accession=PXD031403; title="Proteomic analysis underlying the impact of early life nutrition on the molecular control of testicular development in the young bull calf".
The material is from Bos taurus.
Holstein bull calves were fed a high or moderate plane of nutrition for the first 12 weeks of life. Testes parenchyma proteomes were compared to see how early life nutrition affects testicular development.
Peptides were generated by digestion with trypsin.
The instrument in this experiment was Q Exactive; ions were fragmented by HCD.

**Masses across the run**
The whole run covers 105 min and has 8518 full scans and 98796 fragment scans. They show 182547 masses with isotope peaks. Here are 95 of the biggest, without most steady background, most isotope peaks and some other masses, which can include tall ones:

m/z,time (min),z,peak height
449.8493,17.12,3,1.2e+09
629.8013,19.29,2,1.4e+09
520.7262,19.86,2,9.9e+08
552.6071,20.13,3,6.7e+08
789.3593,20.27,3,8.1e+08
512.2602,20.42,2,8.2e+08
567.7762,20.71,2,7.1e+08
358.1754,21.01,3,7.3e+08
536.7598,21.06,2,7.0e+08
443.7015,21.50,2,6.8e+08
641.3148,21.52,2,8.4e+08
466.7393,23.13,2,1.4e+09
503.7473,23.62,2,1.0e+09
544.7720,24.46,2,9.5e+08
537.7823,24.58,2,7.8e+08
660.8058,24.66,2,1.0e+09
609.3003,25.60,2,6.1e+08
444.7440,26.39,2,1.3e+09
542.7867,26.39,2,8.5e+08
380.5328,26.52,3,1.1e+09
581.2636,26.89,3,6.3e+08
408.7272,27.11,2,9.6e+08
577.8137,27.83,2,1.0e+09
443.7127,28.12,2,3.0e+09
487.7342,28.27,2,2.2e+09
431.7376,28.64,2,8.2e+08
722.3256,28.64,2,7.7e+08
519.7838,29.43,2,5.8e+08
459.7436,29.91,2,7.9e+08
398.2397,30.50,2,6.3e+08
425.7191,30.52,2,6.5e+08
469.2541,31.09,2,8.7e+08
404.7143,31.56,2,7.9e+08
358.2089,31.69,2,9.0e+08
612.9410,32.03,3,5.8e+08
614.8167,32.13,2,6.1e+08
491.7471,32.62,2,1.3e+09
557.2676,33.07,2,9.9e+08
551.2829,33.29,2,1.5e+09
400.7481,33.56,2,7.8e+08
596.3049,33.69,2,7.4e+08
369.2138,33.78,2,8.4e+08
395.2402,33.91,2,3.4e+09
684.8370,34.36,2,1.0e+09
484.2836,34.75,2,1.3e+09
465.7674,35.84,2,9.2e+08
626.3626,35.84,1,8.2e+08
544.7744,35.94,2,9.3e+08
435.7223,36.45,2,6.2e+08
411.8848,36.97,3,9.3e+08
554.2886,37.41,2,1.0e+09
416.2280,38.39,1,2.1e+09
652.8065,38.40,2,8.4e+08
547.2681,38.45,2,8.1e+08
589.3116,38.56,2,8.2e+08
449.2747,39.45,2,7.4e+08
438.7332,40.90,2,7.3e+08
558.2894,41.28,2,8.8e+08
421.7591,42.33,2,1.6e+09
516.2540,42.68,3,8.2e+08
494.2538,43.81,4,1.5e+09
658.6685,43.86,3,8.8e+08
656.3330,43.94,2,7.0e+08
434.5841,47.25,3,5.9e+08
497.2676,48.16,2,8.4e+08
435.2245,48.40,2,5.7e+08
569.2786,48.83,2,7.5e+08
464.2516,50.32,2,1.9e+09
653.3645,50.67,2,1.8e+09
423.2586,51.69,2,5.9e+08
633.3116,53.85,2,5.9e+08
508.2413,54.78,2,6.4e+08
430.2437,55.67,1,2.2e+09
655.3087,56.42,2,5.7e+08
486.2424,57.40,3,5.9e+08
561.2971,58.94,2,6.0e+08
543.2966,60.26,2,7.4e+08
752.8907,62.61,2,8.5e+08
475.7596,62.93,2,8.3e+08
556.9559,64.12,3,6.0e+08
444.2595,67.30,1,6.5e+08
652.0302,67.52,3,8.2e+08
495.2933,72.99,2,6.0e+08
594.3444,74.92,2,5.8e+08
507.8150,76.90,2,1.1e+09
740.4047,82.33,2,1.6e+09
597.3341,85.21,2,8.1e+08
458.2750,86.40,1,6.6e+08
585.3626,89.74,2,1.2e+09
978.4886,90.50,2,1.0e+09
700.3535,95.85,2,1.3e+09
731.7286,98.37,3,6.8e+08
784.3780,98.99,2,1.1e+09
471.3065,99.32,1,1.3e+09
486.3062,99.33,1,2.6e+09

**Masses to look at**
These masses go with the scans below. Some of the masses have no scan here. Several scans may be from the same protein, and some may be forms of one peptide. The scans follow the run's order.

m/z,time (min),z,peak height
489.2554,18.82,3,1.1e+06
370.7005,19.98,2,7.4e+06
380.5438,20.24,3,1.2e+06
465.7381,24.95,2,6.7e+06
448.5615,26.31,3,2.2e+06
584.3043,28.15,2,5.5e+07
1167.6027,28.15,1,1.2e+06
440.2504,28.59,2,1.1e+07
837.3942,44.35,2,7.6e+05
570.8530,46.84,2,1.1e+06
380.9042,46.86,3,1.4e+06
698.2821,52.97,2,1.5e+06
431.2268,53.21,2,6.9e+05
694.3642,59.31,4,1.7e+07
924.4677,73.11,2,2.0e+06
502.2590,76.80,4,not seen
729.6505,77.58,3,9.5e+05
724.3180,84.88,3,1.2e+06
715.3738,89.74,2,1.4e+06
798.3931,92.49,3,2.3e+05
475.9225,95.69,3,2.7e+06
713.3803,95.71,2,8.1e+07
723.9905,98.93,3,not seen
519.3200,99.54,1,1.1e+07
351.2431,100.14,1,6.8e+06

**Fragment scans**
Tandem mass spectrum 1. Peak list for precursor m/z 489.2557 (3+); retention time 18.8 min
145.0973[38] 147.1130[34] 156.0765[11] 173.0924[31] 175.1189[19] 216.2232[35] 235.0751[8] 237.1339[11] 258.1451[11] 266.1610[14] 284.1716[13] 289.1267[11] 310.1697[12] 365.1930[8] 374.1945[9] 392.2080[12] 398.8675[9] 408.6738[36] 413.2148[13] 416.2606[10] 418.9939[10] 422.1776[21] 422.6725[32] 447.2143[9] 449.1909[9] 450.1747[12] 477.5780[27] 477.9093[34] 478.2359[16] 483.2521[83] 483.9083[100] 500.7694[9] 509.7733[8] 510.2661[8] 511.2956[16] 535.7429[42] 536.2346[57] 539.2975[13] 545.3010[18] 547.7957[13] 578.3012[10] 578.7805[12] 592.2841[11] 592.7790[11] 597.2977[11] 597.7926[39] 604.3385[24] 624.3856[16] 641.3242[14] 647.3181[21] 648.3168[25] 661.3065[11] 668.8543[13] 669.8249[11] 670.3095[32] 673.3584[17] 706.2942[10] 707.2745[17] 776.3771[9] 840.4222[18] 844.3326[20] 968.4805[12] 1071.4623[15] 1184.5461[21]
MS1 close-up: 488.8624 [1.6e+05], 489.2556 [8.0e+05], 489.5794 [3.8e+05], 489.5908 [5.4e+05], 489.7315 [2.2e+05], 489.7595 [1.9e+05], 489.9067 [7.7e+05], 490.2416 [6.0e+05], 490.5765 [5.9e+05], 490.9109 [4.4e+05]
Proposed peptides:
* EELRHQQEQLR (0.99)
Interpreted peaks: 175.1189 y_1; 416.2606 y_3; 545.3010 y_4; 673.3584 y_5; 547.7957 y_8^2; 604.3385 y_9^2; 668.8543 y_10^2; 392.2080 y_6-18^2; 510.2661 b_4-18; 647.3181 b_5-18; 648.3168 b_5-17; 776.3771 b_6-17; 483.2521 precursor-18^3

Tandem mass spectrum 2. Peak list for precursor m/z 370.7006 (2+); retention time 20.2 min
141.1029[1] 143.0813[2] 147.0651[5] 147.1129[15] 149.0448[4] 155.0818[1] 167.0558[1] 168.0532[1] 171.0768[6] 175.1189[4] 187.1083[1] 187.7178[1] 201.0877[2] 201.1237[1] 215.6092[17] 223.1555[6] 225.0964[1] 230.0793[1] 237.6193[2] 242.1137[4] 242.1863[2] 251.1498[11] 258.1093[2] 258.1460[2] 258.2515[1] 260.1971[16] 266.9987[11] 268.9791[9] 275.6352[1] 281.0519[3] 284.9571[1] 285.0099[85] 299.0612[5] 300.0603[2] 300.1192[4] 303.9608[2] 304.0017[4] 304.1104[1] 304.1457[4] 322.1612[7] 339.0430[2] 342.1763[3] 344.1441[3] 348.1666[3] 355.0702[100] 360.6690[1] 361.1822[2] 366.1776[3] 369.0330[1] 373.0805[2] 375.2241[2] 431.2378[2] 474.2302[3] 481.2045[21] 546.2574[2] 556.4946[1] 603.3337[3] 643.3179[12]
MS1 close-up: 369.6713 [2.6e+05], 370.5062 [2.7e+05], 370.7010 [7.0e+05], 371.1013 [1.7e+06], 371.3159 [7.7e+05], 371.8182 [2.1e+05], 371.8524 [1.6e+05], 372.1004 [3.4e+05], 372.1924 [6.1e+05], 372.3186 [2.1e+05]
Proposed peptides: no reliable match

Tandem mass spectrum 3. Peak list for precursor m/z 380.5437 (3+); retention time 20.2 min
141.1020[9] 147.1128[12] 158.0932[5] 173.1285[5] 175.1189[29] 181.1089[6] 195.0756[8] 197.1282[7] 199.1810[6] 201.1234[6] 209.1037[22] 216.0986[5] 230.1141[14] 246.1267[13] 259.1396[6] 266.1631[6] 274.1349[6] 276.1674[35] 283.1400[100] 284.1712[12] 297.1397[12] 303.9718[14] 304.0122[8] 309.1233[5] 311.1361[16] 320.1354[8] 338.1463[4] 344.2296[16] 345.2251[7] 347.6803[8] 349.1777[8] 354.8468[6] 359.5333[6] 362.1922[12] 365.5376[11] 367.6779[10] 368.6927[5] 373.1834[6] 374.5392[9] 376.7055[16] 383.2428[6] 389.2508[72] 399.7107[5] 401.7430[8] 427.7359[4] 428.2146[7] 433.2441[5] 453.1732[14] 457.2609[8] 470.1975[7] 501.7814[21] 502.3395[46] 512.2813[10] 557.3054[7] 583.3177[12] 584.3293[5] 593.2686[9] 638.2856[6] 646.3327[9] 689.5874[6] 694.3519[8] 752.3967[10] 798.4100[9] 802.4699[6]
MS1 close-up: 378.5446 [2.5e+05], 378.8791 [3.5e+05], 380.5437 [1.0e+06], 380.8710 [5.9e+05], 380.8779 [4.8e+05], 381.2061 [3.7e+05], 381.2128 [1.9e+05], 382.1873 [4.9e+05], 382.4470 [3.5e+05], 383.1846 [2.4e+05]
Proposed peptides:
* HAEDK[Carbamidomethyl]LITR (0.90)
Interpreted peaks: 175.1189 y_1; 276.1674 y_2; 389.2508 y_3; 502.3395 y_4; 344.2296 y_5^2; 401.7430 y_6^2; 501.7814 y_8^2; 209.1037 b_2; 338.1463 b_3; 453.1732 b_4; 638.2856 b_5; 158.0932 y_1-17; 259.1396 y_2-17; 457.2609 y_7-18^2; 320.1354 b_3-18; 311.1361 b_5-17^2; 367.6779 b_6-17^2; 181.1089 a_2; 374.5392 precursor-18^3

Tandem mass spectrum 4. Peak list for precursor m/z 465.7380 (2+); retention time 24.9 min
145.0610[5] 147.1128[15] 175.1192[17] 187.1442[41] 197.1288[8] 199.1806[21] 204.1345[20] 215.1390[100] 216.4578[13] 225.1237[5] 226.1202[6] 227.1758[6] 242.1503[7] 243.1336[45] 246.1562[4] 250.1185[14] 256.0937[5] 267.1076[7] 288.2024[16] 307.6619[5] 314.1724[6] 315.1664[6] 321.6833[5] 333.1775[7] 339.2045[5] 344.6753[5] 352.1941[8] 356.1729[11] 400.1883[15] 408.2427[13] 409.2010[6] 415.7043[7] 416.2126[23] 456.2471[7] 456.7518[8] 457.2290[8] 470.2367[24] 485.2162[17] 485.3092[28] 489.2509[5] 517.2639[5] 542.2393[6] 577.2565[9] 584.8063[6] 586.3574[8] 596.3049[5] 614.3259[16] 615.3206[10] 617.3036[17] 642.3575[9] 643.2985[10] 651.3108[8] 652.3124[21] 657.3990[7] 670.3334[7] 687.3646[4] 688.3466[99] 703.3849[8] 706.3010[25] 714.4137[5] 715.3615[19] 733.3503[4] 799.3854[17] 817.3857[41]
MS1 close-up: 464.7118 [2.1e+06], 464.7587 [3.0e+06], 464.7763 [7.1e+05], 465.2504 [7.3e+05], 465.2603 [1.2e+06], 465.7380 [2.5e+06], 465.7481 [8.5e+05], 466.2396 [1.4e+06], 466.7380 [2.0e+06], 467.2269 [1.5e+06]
Proposed peptides:
* LEAFHEGK (0.99)
Interpreted peaks: 147.1128 y_1; 204.1345 y_2; 333.1775 y_3; 470.2367 y_4; 617.3036 y_5; 688.3466 y_6; 344.6753 y_6^2; 817.3857 y_7; 409.2010 y_7^2; 243.1336 b_2; 314.1724 b_3; 315.1664 y_3-18; 670.3334 y_6-18; 799.3854 y_7-18; 400.1883 y_7-18^2; 225.1237 b_2-18; 215.1390 a_2; 457.2290 precursor-17^2; 267.1076 int HE; 356.1729 int AFH; 485.2162 int EAFH

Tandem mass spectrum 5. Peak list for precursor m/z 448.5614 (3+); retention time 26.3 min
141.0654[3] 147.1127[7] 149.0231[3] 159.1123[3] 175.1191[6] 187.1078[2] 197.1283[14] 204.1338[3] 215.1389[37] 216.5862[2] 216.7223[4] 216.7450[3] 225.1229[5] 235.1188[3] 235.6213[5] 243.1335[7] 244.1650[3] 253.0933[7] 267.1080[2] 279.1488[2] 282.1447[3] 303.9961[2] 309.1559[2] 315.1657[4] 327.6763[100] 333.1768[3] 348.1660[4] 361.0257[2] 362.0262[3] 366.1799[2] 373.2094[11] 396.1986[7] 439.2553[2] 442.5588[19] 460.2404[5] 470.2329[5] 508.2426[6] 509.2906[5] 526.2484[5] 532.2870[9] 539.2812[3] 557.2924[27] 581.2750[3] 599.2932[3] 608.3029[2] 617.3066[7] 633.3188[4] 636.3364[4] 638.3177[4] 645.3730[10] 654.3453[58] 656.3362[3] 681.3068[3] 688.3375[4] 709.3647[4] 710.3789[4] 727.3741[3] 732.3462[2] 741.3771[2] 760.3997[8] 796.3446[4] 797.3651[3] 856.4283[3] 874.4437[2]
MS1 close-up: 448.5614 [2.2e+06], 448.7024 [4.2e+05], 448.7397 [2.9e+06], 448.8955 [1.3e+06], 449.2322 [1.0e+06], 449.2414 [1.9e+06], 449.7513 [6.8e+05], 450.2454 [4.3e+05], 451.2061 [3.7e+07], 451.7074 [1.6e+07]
Relative to scan 4, the neutral mass is about 413.20 Da heavier. Recurring here: scan 4's y_1, y_2, y_3, y_4, y_5 and y_6. Moved by the same mass: that scan's b_2 to 656.3362 (b_5 here), b_3 to 727.3741 (b_6 here).
Proposed peptides:
* EQRLEAFHEGK (0.99)
Interpreted peaks: 147.1127 y_1; 204.1338 y_2; 333.1768 y_3; 470.2329 y_4; 235.6213 y_4^2; 617.3066 y_5; 309.1559 y_5^2; 688.3375 y_6; 656.3362 b_5; 727.3741 b_6; 874.4437 b_7; 599.2932 b_10^2; 187.1078 y_2-17; 315.1657 y_3-18; 396.1986 b_3-18; 709.3647 b_6-18; 856.4283 b_7-18; 442.5588 precursor-18^3
Likely co-fragmented peptide: ELPPSPEK (2+, m/z 448.74): 243.1335 b_2; 373.2094 y_3; 460.2404 y_4; 557.2924 y_5; 654.3453 y_6

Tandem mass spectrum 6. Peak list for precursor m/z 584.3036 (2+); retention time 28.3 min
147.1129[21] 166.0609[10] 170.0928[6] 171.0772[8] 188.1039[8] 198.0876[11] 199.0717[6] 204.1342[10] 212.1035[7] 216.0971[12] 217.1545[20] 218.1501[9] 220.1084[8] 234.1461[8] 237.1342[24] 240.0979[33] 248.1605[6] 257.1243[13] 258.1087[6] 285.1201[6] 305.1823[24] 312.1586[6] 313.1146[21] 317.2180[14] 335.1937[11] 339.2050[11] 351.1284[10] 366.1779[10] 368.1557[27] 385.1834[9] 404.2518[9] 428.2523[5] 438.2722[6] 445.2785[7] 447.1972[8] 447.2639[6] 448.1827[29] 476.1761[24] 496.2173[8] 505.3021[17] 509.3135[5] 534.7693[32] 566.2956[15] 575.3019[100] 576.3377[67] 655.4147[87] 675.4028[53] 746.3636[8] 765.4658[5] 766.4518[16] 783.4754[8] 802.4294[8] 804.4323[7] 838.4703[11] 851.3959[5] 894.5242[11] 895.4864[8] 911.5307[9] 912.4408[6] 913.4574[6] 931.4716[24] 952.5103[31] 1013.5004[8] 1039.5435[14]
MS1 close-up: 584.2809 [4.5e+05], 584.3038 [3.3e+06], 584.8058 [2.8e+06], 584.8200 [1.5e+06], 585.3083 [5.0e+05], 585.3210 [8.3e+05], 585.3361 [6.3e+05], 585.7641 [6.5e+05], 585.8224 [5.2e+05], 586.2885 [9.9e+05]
Proposed peptides:
* QSGGYVATVGTK (0.99)
Interpreted peaks: 147.1129 y_1; 248.1605 y_2; 305.1823 y_3; 404.2518 y_4; 505.3021 y_5; 576.3377 y_6; 675.4028 y_7; 838.4703 y_8; 895.4864 y_9; 952.5103 y_10; 1039.5435 y_11; 216.0971 b_2; 198.0876 b_2-18; 199.0717 b_2-17; 313.1146 b_4-17; 476.1761 b_5-17; 188.1039 a_2; 575.3019 precursor-18^2
Likely co-fragmented peptide: EQQQPLQVAK (2+, m/z 584.82): 218.1501 y_2; 258.1087 b_2; 317.2180 y_3; 445.2785 y_4; 655.4147 y_6; 783.4754 y_7; 911.5307 y_8

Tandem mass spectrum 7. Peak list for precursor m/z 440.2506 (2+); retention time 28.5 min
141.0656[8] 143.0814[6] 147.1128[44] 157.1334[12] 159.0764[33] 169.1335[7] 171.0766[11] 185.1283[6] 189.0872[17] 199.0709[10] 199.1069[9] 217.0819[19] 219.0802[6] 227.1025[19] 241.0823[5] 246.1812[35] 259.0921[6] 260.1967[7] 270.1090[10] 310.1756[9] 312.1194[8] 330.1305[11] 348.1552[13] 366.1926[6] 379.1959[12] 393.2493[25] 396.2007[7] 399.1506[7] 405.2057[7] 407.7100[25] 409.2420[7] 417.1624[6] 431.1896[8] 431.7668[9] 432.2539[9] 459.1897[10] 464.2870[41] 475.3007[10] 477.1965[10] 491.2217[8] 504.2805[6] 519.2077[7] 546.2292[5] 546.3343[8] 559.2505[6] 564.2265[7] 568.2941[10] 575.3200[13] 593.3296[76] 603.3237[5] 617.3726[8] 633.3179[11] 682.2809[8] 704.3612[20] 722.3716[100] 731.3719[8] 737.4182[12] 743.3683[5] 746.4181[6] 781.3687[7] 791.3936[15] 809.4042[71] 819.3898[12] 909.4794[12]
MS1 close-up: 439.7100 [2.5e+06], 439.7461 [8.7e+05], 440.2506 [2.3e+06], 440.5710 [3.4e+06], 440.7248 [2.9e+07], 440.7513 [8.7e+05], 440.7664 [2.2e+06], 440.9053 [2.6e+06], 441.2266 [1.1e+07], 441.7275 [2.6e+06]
Proposed peptides:
* AATNIVYK (0.90)
Interpreted peaks: 147.1128 y_1; 310.1756 y_2; 409.2420 y_3; 737.4182 y_6; 143.0814 b_2

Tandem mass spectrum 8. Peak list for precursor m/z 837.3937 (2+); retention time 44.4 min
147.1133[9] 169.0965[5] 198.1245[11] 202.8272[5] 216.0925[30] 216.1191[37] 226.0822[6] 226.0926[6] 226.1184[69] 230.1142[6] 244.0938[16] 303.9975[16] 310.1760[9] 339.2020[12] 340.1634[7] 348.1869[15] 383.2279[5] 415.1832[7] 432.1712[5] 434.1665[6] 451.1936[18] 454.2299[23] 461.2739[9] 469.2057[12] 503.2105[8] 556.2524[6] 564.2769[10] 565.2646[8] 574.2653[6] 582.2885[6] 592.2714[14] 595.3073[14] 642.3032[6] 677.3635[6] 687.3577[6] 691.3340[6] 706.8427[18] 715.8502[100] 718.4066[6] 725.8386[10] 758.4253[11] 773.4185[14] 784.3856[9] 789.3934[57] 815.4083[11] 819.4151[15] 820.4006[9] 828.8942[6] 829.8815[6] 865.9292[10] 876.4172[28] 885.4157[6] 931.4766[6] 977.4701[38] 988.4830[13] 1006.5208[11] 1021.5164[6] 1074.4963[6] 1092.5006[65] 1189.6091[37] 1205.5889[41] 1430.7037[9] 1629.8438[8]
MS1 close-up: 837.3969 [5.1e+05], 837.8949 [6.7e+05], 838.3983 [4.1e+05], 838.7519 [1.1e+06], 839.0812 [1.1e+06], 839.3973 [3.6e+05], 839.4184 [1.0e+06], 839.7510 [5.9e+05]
Proposed peptides:
* ENPQLDTSPAC[Carbamidomethyl]LGGSK (0.99)
Interpreted peaks: 147.1133 y_1; 348.1869 y_4; 461.2739 y_5; 789.3934 y_8; 876.4172 y_9; 977.4701 y_10; 1092.5006 y_11; 1205.5889 y_12; 1430.7037 y_14; 715.8502 y_14^2; 244.0938 b_2; 469.2057 b_4; 582.2885 b_5; 1074.4963 y_11-18; 706.8427 y_14-18^2; 226.0822 b_2-18; 451.1936 b_4-18; 564.2769 b_5-18; 565.2646 b_5-17; 828.8942 precursor-17^2; 169.0965 int PA; 198.1245 int PQ-28; 226.1184 int PQ; 339.2020 int PQL; 340.1634 int NPQ; 454.2299 int PQLD; 556.2524 int PAC[Carbamidomethyl]LGG

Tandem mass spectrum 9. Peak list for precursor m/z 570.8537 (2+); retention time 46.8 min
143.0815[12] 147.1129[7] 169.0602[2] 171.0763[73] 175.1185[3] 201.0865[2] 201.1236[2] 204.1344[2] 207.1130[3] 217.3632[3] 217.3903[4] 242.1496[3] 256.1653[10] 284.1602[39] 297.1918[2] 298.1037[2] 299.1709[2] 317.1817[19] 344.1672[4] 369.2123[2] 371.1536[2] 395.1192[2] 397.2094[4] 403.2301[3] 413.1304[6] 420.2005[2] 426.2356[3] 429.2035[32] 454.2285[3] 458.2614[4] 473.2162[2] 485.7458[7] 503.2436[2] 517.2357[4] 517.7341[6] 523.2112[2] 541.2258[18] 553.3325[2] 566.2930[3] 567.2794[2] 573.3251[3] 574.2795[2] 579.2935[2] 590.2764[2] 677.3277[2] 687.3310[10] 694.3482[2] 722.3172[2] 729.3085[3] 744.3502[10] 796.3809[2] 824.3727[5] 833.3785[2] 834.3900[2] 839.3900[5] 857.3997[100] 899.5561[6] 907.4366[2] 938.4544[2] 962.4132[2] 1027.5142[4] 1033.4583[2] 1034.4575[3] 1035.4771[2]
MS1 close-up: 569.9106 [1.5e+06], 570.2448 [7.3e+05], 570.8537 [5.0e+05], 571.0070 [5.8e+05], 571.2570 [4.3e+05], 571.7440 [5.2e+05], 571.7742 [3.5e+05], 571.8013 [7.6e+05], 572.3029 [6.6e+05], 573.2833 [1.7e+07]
Proposed peptides:
* LQTVKLPVDK (0.90)
Interpreted peaks: 147.1129 y_1; 458.2614 y_4; 899.5561 y_8; 242.1496 b_2; 553.3325 b_5-17

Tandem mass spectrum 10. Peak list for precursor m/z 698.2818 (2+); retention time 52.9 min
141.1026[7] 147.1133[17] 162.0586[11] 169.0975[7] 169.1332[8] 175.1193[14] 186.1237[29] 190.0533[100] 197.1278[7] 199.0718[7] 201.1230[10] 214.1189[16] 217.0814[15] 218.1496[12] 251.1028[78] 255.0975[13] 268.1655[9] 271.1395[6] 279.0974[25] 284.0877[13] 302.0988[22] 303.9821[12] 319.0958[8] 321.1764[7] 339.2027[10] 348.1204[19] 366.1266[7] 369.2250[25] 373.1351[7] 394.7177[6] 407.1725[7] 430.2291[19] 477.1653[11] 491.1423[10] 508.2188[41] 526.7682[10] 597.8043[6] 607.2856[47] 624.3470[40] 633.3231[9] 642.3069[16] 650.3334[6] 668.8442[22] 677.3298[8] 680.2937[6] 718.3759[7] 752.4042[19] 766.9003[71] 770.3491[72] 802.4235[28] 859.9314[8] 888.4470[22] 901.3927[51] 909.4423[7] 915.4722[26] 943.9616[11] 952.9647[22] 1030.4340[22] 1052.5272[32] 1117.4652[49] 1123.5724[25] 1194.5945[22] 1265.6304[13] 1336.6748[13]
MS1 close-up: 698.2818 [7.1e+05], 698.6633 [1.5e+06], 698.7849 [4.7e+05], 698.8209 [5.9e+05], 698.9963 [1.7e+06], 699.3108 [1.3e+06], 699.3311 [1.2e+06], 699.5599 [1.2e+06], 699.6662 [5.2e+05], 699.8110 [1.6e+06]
Proposed peptides: unassigned

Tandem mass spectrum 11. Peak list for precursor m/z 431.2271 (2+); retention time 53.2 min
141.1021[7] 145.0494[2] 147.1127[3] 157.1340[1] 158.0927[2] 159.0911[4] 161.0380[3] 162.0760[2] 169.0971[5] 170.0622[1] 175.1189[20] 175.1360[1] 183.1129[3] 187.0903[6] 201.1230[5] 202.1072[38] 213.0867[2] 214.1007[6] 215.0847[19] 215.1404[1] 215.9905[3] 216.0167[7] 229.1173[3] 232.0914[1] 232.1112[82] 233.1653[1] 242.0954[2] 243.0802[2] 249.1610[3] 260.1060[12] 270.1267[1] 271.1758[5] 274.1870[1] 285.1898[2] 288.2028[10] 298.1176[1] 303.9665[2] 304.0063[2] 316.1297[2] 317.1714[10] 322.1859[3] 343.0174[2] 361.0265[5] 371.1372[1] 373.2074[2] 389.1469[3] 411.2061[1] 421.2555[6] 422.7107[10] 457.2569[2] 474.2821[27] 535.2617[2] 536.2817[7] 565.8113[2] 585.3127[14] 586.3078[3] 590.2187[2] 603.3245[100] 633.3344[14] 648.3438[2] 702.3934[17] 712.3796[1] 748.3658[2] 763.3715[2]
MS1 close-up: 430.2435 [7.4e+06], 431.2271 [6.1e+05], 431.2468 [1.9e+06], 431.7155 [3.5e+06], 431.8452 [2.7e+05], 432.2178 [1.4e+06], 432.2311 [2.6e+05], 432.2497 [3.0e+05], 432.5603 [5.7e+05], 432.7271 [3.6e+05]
Proposed peptides:
* IDPDVFR (0.99)
Interpreted peaks: 175.1189 y_1; 322.1859 y_2; 421.2555 y_3; 536.2817 y_4; 633.3344 y_5; 317.1714 y_5^2; 748.3658 y_6; 229.1173 b_2; 158.0927 y_1-17; 201.1230 a_2; 422.7107 precursor-17^2

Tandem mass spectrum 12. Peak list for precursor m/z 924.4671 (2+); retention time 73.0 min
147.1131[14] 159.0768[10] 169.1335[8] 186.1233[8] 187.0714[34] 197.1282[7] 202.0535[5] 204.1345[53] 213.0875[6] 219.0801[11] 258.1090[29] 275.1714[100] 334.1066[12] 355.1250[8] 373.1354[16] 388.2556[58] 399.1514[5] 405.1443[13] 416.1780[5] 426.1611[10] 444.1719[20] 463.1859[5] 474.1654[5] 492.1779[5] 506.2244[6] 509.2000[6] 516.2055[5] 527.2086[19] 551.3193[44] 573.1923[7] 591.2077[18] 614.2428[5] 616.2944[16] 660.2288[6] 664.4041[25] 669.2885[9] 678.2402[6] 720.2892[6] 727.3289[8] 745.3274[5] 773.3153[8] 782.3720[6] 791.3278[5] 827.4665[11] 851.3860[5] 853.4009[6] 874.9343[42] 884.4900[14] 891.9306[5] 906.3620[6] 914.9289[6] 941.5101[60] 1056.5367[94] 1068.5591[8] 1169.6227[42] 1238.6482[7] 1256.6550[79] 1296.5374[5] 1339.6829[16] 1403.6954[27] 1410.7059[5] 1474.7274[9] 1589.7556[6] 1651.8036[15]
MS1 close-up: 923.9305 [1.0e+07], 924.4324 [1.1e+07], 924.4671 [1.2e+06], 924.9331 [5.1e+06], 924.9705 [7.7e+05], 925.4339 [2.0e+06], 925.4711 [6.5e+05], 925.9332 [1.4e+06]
Proposed peptides:
* VPPDIEEPLLEPENEK (0.90)
Interpreted peaks: 147.1131 y_1; 616.2944 y_5; 1068.5591 y_9; 1651.8036 y_14; 874.9343 y_15^2; 197.1282 b_2; 727.3289 y_6-18; 169.1335 a_2
Likely co-fragmented peptide: GEADAM[Oxidation]SLDGGYLYIAGK (2+, m/z 923.93): 187.0714 b_2; 204.1345 y_2; 258.1090 b_3; 275.1714 y_3; 373.1354 b_4; 388.2556 y_4; 444.1719 b_5; 551.3193 y_5; 591.2077 b_6; 664.4041 y_6; 678.2402 b_7; 791.3278 b_8; 827.4665 y_7; 884.4900 y_8; 941.5101 y_9; 1056.5367 y_10; 1169.6227 y_11; 1256.6550 y_12; 1296.5374 b_13; 1403.6954 y_13; 1474.7274 y_14; 1589.7556 y_15

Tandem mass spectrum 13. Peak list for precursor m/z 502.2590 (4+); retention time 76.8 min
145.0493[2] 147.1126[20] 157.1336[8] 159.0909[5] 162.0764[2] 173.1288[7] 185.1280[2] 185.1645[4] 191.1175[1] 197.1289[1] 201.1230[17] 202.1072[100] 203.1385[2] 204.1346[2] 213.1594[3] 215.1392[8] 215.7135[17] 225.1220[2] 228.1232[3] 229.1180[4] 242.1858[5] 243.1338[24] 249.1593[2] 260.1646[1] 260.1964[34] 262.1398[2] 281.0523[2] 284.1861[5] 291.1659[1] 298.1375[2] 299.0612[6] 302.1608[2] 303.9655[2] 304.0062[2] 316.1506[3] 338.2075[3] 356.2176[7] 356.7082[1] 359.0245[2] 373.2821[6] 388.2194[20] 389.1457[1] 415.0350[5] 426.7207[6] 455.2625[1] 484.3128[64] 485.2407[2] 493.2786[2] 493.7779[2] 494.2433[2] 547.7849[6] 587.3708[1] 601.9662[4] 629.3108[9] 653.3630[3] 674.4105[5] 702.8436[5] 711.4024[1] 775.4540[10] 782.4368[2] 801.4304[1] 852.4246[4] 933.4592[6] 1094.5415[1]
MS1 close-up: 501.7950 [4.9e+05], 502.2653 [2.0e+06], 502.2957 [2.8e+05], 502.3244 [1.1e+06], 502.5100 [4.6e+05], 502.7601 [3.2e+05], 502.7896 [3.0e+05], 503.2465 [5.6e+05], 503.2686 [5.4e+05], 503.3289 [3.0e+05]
Proposed peptides:
* AIQAAFFYLEPRHAEDK (0.90)
Interpreted peaks: 147.1126 y_1; 262.1398 y_2; 852.4246 y_7; 426.7207 y_7^2; 1094.5415 y_9; 547.7849 y_9^2; 629.3108 y_10^2; 702.8436 y_11^2; 185.1280 b_2; 455.2625 b_5; 157.1336 a_2

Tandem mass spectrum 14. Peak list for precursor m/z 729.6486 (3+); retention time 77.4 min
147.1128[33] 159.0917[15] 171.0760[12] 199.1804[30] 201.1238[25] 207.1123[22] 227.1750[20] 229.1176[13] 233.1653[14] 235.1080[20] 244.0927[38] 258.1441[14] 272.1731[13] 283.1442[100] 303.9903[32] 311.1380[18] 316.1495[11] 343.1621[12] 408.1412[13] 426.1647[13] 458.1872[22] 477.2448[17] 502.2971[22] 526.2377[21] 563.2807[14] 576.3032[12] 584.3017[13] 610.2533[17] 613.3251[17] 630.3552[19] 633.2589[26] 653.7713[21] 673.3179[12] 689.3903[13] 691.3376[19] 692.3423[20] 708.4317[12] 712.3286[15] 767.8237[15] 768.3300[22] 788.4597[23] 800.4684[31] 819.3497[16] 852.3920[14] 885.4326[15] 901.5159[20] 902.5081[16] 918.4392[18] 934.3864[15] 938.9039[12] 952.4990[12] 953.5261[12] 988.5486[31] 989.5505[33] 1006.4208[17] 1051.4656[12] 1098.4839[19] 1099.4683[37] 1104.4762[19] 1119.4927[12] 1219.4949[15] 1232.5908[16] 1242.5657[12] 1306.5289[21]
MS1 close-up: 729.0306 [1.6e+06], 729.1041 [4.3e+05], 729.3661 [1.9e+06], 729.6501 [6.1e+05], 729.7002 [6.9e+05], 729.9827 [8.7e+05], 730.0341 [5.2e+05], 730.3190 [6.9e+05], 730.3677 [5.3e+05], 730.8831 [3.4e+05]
Proposed peptides:
* YFDQVDISN[Deamidated]GLDWSM[Oxidation]DHK (0.95)
Interpreted peaks: 147.1128 y_1; 633.2589 y_5; 819.3497 y_6; 1104.4762 y_9; 1219.4949 y_10; 610.2533 y_10^2; 1306.5289 y_11; 653.7713 y_11^2; 767.8237 y_13^2; 938.9039 y_16^2; 311.1380 b_2; 426.1647 b_3; 768.3300 b_6; 283.1442 a_2; 316.1495 int DIS; 343.1621 int DQV; 458.1872 int DQVD; 159.0917 immonium W

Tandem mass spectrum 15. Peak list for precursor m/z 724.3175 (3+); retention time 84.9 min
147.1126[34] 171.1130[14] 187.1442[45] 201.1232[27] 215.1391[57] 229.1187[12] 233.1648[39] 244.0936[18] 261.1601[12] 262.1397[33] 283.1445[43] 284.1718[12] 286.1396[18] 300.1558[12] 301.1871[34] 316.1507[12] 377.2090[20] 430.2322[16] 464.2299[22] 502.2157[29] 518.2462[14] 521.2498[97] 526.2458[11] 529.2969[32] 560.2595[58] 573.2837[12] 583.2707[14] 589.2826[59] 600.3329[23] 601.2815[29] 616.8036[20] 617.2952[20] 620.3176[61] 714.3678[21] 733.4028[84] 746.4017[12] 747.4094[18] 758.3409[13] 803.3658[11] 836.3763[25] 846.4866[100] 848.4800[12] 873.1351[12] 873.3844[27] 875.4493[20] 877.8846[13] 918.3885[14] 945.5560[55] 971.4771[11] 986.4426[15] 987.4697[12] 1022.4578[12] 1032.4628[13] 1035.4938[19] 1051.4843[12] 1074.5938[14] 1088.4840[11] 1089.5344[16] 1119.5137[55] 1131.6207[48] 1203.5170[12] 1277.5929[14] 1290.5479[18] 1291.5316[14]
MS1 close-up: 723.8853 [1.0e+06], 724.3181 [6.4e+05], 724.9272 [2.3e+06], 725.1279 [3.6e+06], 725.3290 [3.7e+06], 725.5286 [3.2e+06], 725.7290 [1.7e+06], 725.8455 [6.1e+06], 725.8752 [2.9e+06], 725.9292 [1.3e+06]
Compared with scan 14, this peptide measures about 15.99 Da lighter. Shared peaks include scan 14's y_1. Moved by the same mass: that scan's y_6 to 803.3658, y_9 to 1088.4840, y_10 to 1203.5170, y_11 to 1290.5479.
Proposed peptides:
* YFDQVDISN[Deamidated]GLDWSMDHK (0.90)
Interpreted peaks: 147.1126 y_1; 284.1718 y_2; 803.3658 y_6; 918.3885 y_7; 1088.4840 y_9; 1203.5170 y_10; 1290.5479 y_11; 873.3844 y_15^2; 283.1445 a_2

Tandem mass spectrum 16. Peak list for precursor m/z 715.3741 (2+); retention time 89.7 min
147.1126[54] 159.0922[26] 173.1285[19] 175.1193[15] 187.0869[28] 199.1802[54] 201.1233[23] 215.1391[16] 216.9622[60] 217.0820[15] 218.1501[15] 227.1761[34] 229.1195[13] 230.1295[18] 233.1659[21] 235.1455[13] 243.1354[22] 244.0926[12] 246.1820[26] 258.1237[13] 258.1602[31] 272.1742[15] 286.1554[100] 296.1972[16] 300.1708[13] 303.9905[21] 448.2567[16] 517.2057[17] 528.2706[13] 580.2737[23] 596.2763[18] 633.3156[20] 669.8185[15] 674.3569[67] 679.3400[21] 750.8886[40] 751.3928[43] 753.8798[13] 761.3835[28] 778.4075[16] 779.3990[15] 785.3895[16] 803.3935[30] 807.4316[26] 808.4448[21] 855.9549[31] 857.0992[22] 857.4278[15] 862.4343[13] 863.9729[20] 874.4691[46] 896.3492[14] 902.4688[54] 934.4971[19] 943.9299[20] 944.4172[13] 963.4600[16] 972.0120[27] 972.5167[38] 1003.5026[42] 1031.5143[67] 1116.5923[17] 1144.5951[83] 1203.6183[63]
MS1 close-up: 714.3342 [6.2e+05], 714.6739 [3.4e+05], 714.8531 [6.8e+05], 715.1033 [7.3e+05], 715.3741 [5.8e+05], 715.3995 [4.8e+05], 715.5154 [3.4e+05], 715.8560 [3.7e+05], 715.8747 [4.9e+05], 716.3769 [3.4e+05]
Proposed peptides:
* VWLEVEPEGMLK (0.99)
Interpreted peaks: 147.1126 y_1; 448.2567 y_4; 674.3569 y_6; 803.3935 y_7; 902.4688 y_8; 1031.5143 y_9; 1144.5951 y_10; 286.1554 b_2; 785.3895 y_7-18; 258.1602 a_2; 159.0922 immonium W
Likely co-fragmented peptide: LLSLELQEELSR (2+, m/z 715.40): 175.1193 y_1; 227.1761 b_2; 761.3835 y_6; 874.4691 y_7; 1003.5026 y_8; 1116.5923 y_9; 1203.6183 y_10

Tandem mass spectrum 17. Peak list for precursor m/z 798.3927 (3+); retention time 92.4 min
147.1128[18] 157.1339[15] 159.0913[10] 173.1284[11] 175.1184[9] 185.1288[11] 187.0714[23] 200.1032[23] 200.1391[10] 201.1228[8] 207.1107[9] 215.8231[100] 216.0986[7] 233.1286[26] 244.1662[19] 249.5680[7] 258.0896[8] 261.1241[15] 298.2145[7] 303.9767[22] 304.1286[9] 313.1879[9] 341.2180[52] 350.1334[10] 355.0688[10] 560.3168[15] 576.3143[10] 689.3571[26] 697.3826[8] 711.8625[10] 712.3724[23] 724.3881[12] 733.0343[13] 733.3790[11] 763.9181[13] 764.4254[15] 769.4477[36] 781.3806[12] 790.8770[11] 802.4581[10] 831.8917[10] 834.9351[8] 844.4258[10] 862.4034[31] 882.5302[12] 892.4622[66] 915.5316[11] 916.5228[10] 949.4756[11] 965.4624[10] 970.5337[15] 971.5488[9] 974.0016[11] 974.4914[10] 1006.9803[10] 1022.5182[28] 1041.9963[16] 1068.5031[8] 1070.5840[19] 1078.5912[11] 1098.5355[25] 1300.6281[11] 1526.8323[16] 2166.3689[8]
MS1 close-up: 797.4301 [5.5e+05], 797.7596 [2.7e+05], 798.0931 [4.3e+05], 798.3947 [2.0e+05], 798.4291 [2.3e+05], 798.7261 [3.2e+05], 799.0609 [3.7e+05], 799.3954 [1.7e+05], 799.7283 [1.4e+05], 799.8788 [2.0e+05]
Proposed peptides:
* EGYPYPC[Carbamidomethyl]PHTLYLLESANLR (0.99)
Interpreted peaks: 175.1184 y_1; 560.3168 y_5; 689.3571 y_6; 915.5316 y_8; 1078.5912 y_9; 1526.8323 y_13; 763.9181 y_13^2; 892.4622 y_15^2; 974.0016 y_16^2; 1022.5182 y_17^2; 187.0714 b_2; 350.1334 b_3; 834.9351 y_14-18^2; 764.4254 y_13^2 13C

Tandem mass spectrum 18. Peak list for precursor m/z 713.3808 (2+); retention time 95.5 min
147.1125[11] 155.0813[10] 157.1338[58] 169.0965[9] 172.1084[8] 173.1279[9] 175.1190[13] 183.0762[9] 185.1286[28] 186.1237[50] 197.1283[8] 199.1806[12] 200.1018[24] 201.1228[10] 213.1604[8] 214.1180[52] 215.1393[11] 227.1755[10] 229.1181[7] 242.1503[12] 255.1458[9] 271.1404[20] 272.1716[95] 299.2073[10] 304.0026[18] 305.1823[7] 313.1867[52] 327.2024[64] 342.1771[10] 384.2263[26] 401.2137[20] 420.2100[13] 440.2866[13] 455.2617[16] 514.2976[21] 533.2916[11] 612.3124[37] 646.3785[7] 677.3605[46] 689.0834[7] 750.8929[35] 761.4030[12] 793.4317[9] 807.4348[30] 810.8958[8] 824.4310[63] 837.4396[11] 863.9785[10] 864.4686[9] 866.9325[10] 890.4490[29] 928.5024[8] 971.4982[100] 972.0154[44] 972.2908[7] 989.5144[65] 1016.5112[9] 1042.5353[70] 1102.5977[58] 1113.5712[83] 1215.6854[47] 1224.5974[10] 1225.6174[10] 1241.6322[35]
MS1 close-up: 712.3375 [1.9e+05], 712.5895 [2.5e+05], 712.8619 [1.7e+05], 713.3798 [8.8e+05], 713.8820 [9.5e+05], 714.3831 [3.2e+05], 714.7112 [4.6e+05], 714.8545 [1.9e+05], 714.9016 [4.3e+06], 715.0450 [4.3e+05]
Compared with scan 13, this peptide measures about 580.26 Da lighter. Shared peaks include scan 13's b_2 and b_5. Shifted by that mass: that scan's y_7 to 272.1716 (y_2 here).
Proposed peptides:
* AIQAAFFYLEPR (0.99)
Interpreted peaks: 175.1190 y_1; 272.1716 y_2; 401.2137 y_3; 514.2976 y_4; 677.3605 y_5; 824.4310 y_6; 971.4982 y_7; 1042.5353 y_8; 1113.5712 y_9; 1241.6322 y_10; 185.1286 b_2; 313.1867 b_3; 384.2263 b_4; 455.2617 b_5; 255.1458 y_2-17; 1224.5974 y_10-17; 612.3124 y_10-18^2; 157.1338 a_2; 172.1084 int QA-28; 200.1018 int QA; 242.1503 int IQ; 271.1404 int QAA

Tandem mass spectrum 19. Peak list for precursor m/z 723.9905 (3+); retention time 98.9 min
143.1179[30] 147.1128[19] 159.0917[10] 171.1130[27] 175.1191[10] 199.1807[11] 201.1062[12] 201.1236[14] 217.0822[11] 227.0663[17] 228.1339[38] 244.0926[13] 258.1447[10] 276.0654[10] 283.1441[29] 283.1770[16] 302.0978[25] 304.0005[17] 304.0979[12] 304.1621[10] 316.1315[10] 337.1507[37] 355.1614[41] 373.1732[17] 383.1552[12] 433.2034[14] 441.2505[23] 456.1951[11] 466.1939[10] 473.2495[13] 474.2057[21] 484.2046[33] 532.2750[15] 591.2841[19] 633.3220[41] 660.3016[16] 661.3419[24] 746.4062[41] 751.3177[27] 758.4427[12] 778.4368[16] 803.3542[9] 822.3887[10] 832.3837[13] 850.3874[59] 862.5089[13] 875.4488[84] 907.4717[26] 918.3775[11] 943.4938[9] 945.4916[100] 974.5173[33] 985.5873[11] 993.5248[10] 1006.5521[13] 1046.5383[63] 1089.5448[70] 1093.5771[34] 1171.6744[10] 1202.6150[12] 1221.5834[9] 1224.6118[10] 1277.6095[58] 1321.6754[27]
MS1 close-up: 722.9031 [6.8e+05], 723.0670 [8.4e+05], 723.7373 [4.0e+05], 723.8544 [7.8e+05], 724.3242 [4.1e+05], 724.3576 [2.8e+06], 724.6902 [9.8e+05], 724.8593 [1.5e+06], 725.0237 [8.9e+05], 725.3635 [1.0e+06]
Compared with scan 15, the neutral mass is about 0.98 Da lighter. The peaks in common include that scan's y_1, y_6 and y_7.
Proposed peptides:
* YFDQVDISNGLDWSMDHK (0.60)
* other (0.40)
Interpreted peaks: 147.1128 y_1; 803.3542 y_6; 918.3775 y_7; 283.1441 a_2; 159.0917 immonium W
Likely co-fragmented peptide: VAGMDVELTVEER (2+, m/z 724.36): 171.1130 b_2; 175.1191 y_1; 228.1339 b_3; 304.1621 y_2; 433.2034 y_3; 532.2750 y_4; 633.3220 y_5; 746.4062 y_6; 875.4488 y_7; 974.5173 y_8; 1089.5448 y_9; 1277.6095 y_11

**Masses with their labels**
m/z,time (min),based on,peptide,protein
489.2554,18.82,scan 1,EELRHQQEQLR,SAFB2
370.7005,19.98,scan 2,unlabelled,-
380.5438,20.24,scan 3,HAEDK[Carbamidomethyl]LITR,ORM1
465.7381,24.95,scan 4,LEAFHEGK,SAFB2
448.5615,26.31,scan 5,EQRLEAFHEGK,SAFB2
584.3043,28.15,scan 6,QSGGYVATVGTK,RGN
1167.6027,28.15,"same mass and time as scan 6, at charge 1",QSGGYVATVGTK,RGN
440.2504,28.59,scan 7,AATNIVYK,RPA2
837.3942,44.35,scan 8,ENPQLDTSPAC[Carbamidomethyl]LGGSK,BOLA1
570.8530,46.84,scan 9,LQTVKLPVDK,RGN
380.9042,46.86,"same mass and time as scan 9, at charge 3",LQTVKLPVDK,RGN
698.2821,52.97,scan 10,unlabelled,-
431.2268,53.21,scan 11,IDPDVFR,DDB1- and CUL4-associated factor 12 beta-propeller domain-containing protein (A0AAA9SPQ5)
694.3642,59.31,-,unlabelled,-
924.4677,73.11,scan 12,VPPDIEEPLLEPENEK,SAFB2
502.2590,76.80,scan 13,AIQAAFFYLEPRHAEDK,ORM1
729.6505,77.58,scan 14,YFDQVDISN[Deamidated]GLDWSM[Oxidation]DHK,RGN
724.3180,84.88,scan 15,YFDQVDISN[Deamidated]GLDWSMDHK,RGN
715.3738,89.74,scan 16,VWLEVEPEGMLK,MCAM
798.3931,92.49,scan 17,EGYPYPC[Carbamidomethyl]PHTLYLLESANLR,MRPL37
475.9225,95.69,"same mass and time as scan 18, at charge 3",AIQAAFFYLEPR,ORM1
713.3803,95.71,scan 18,AIQAAFFYLEPR,ORM1
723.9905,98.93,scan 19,YFDQVDISNGLDWSMDHK (uncertain),"RGN, if the peptide is right"
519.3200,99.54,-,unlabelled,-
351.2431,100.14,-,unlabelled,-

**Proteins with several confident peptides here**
- Scans 1, 4, 5 and 12: 4 peptides of Scaffold attachment factor B2 (SAFB2, A0AAA9S1Z4). These scans cover residues 303-318, 751-761 and 813-823 of its 1076 residues.
- Scans 3, 13 and 18: 3 peptides of Alpha-1-acid glycoprotein (ORM1, Q3SZR3). These scans cover residues 62-82 of its 202 residues.
- Scans 6, 9, 14 and 15: 3 peptides of Regucalcin (RGN, Q9TTJ5). These scans cover residues 65-76, 146-163 and 235-244 of its 299 residues. Scan 19 may belong here too.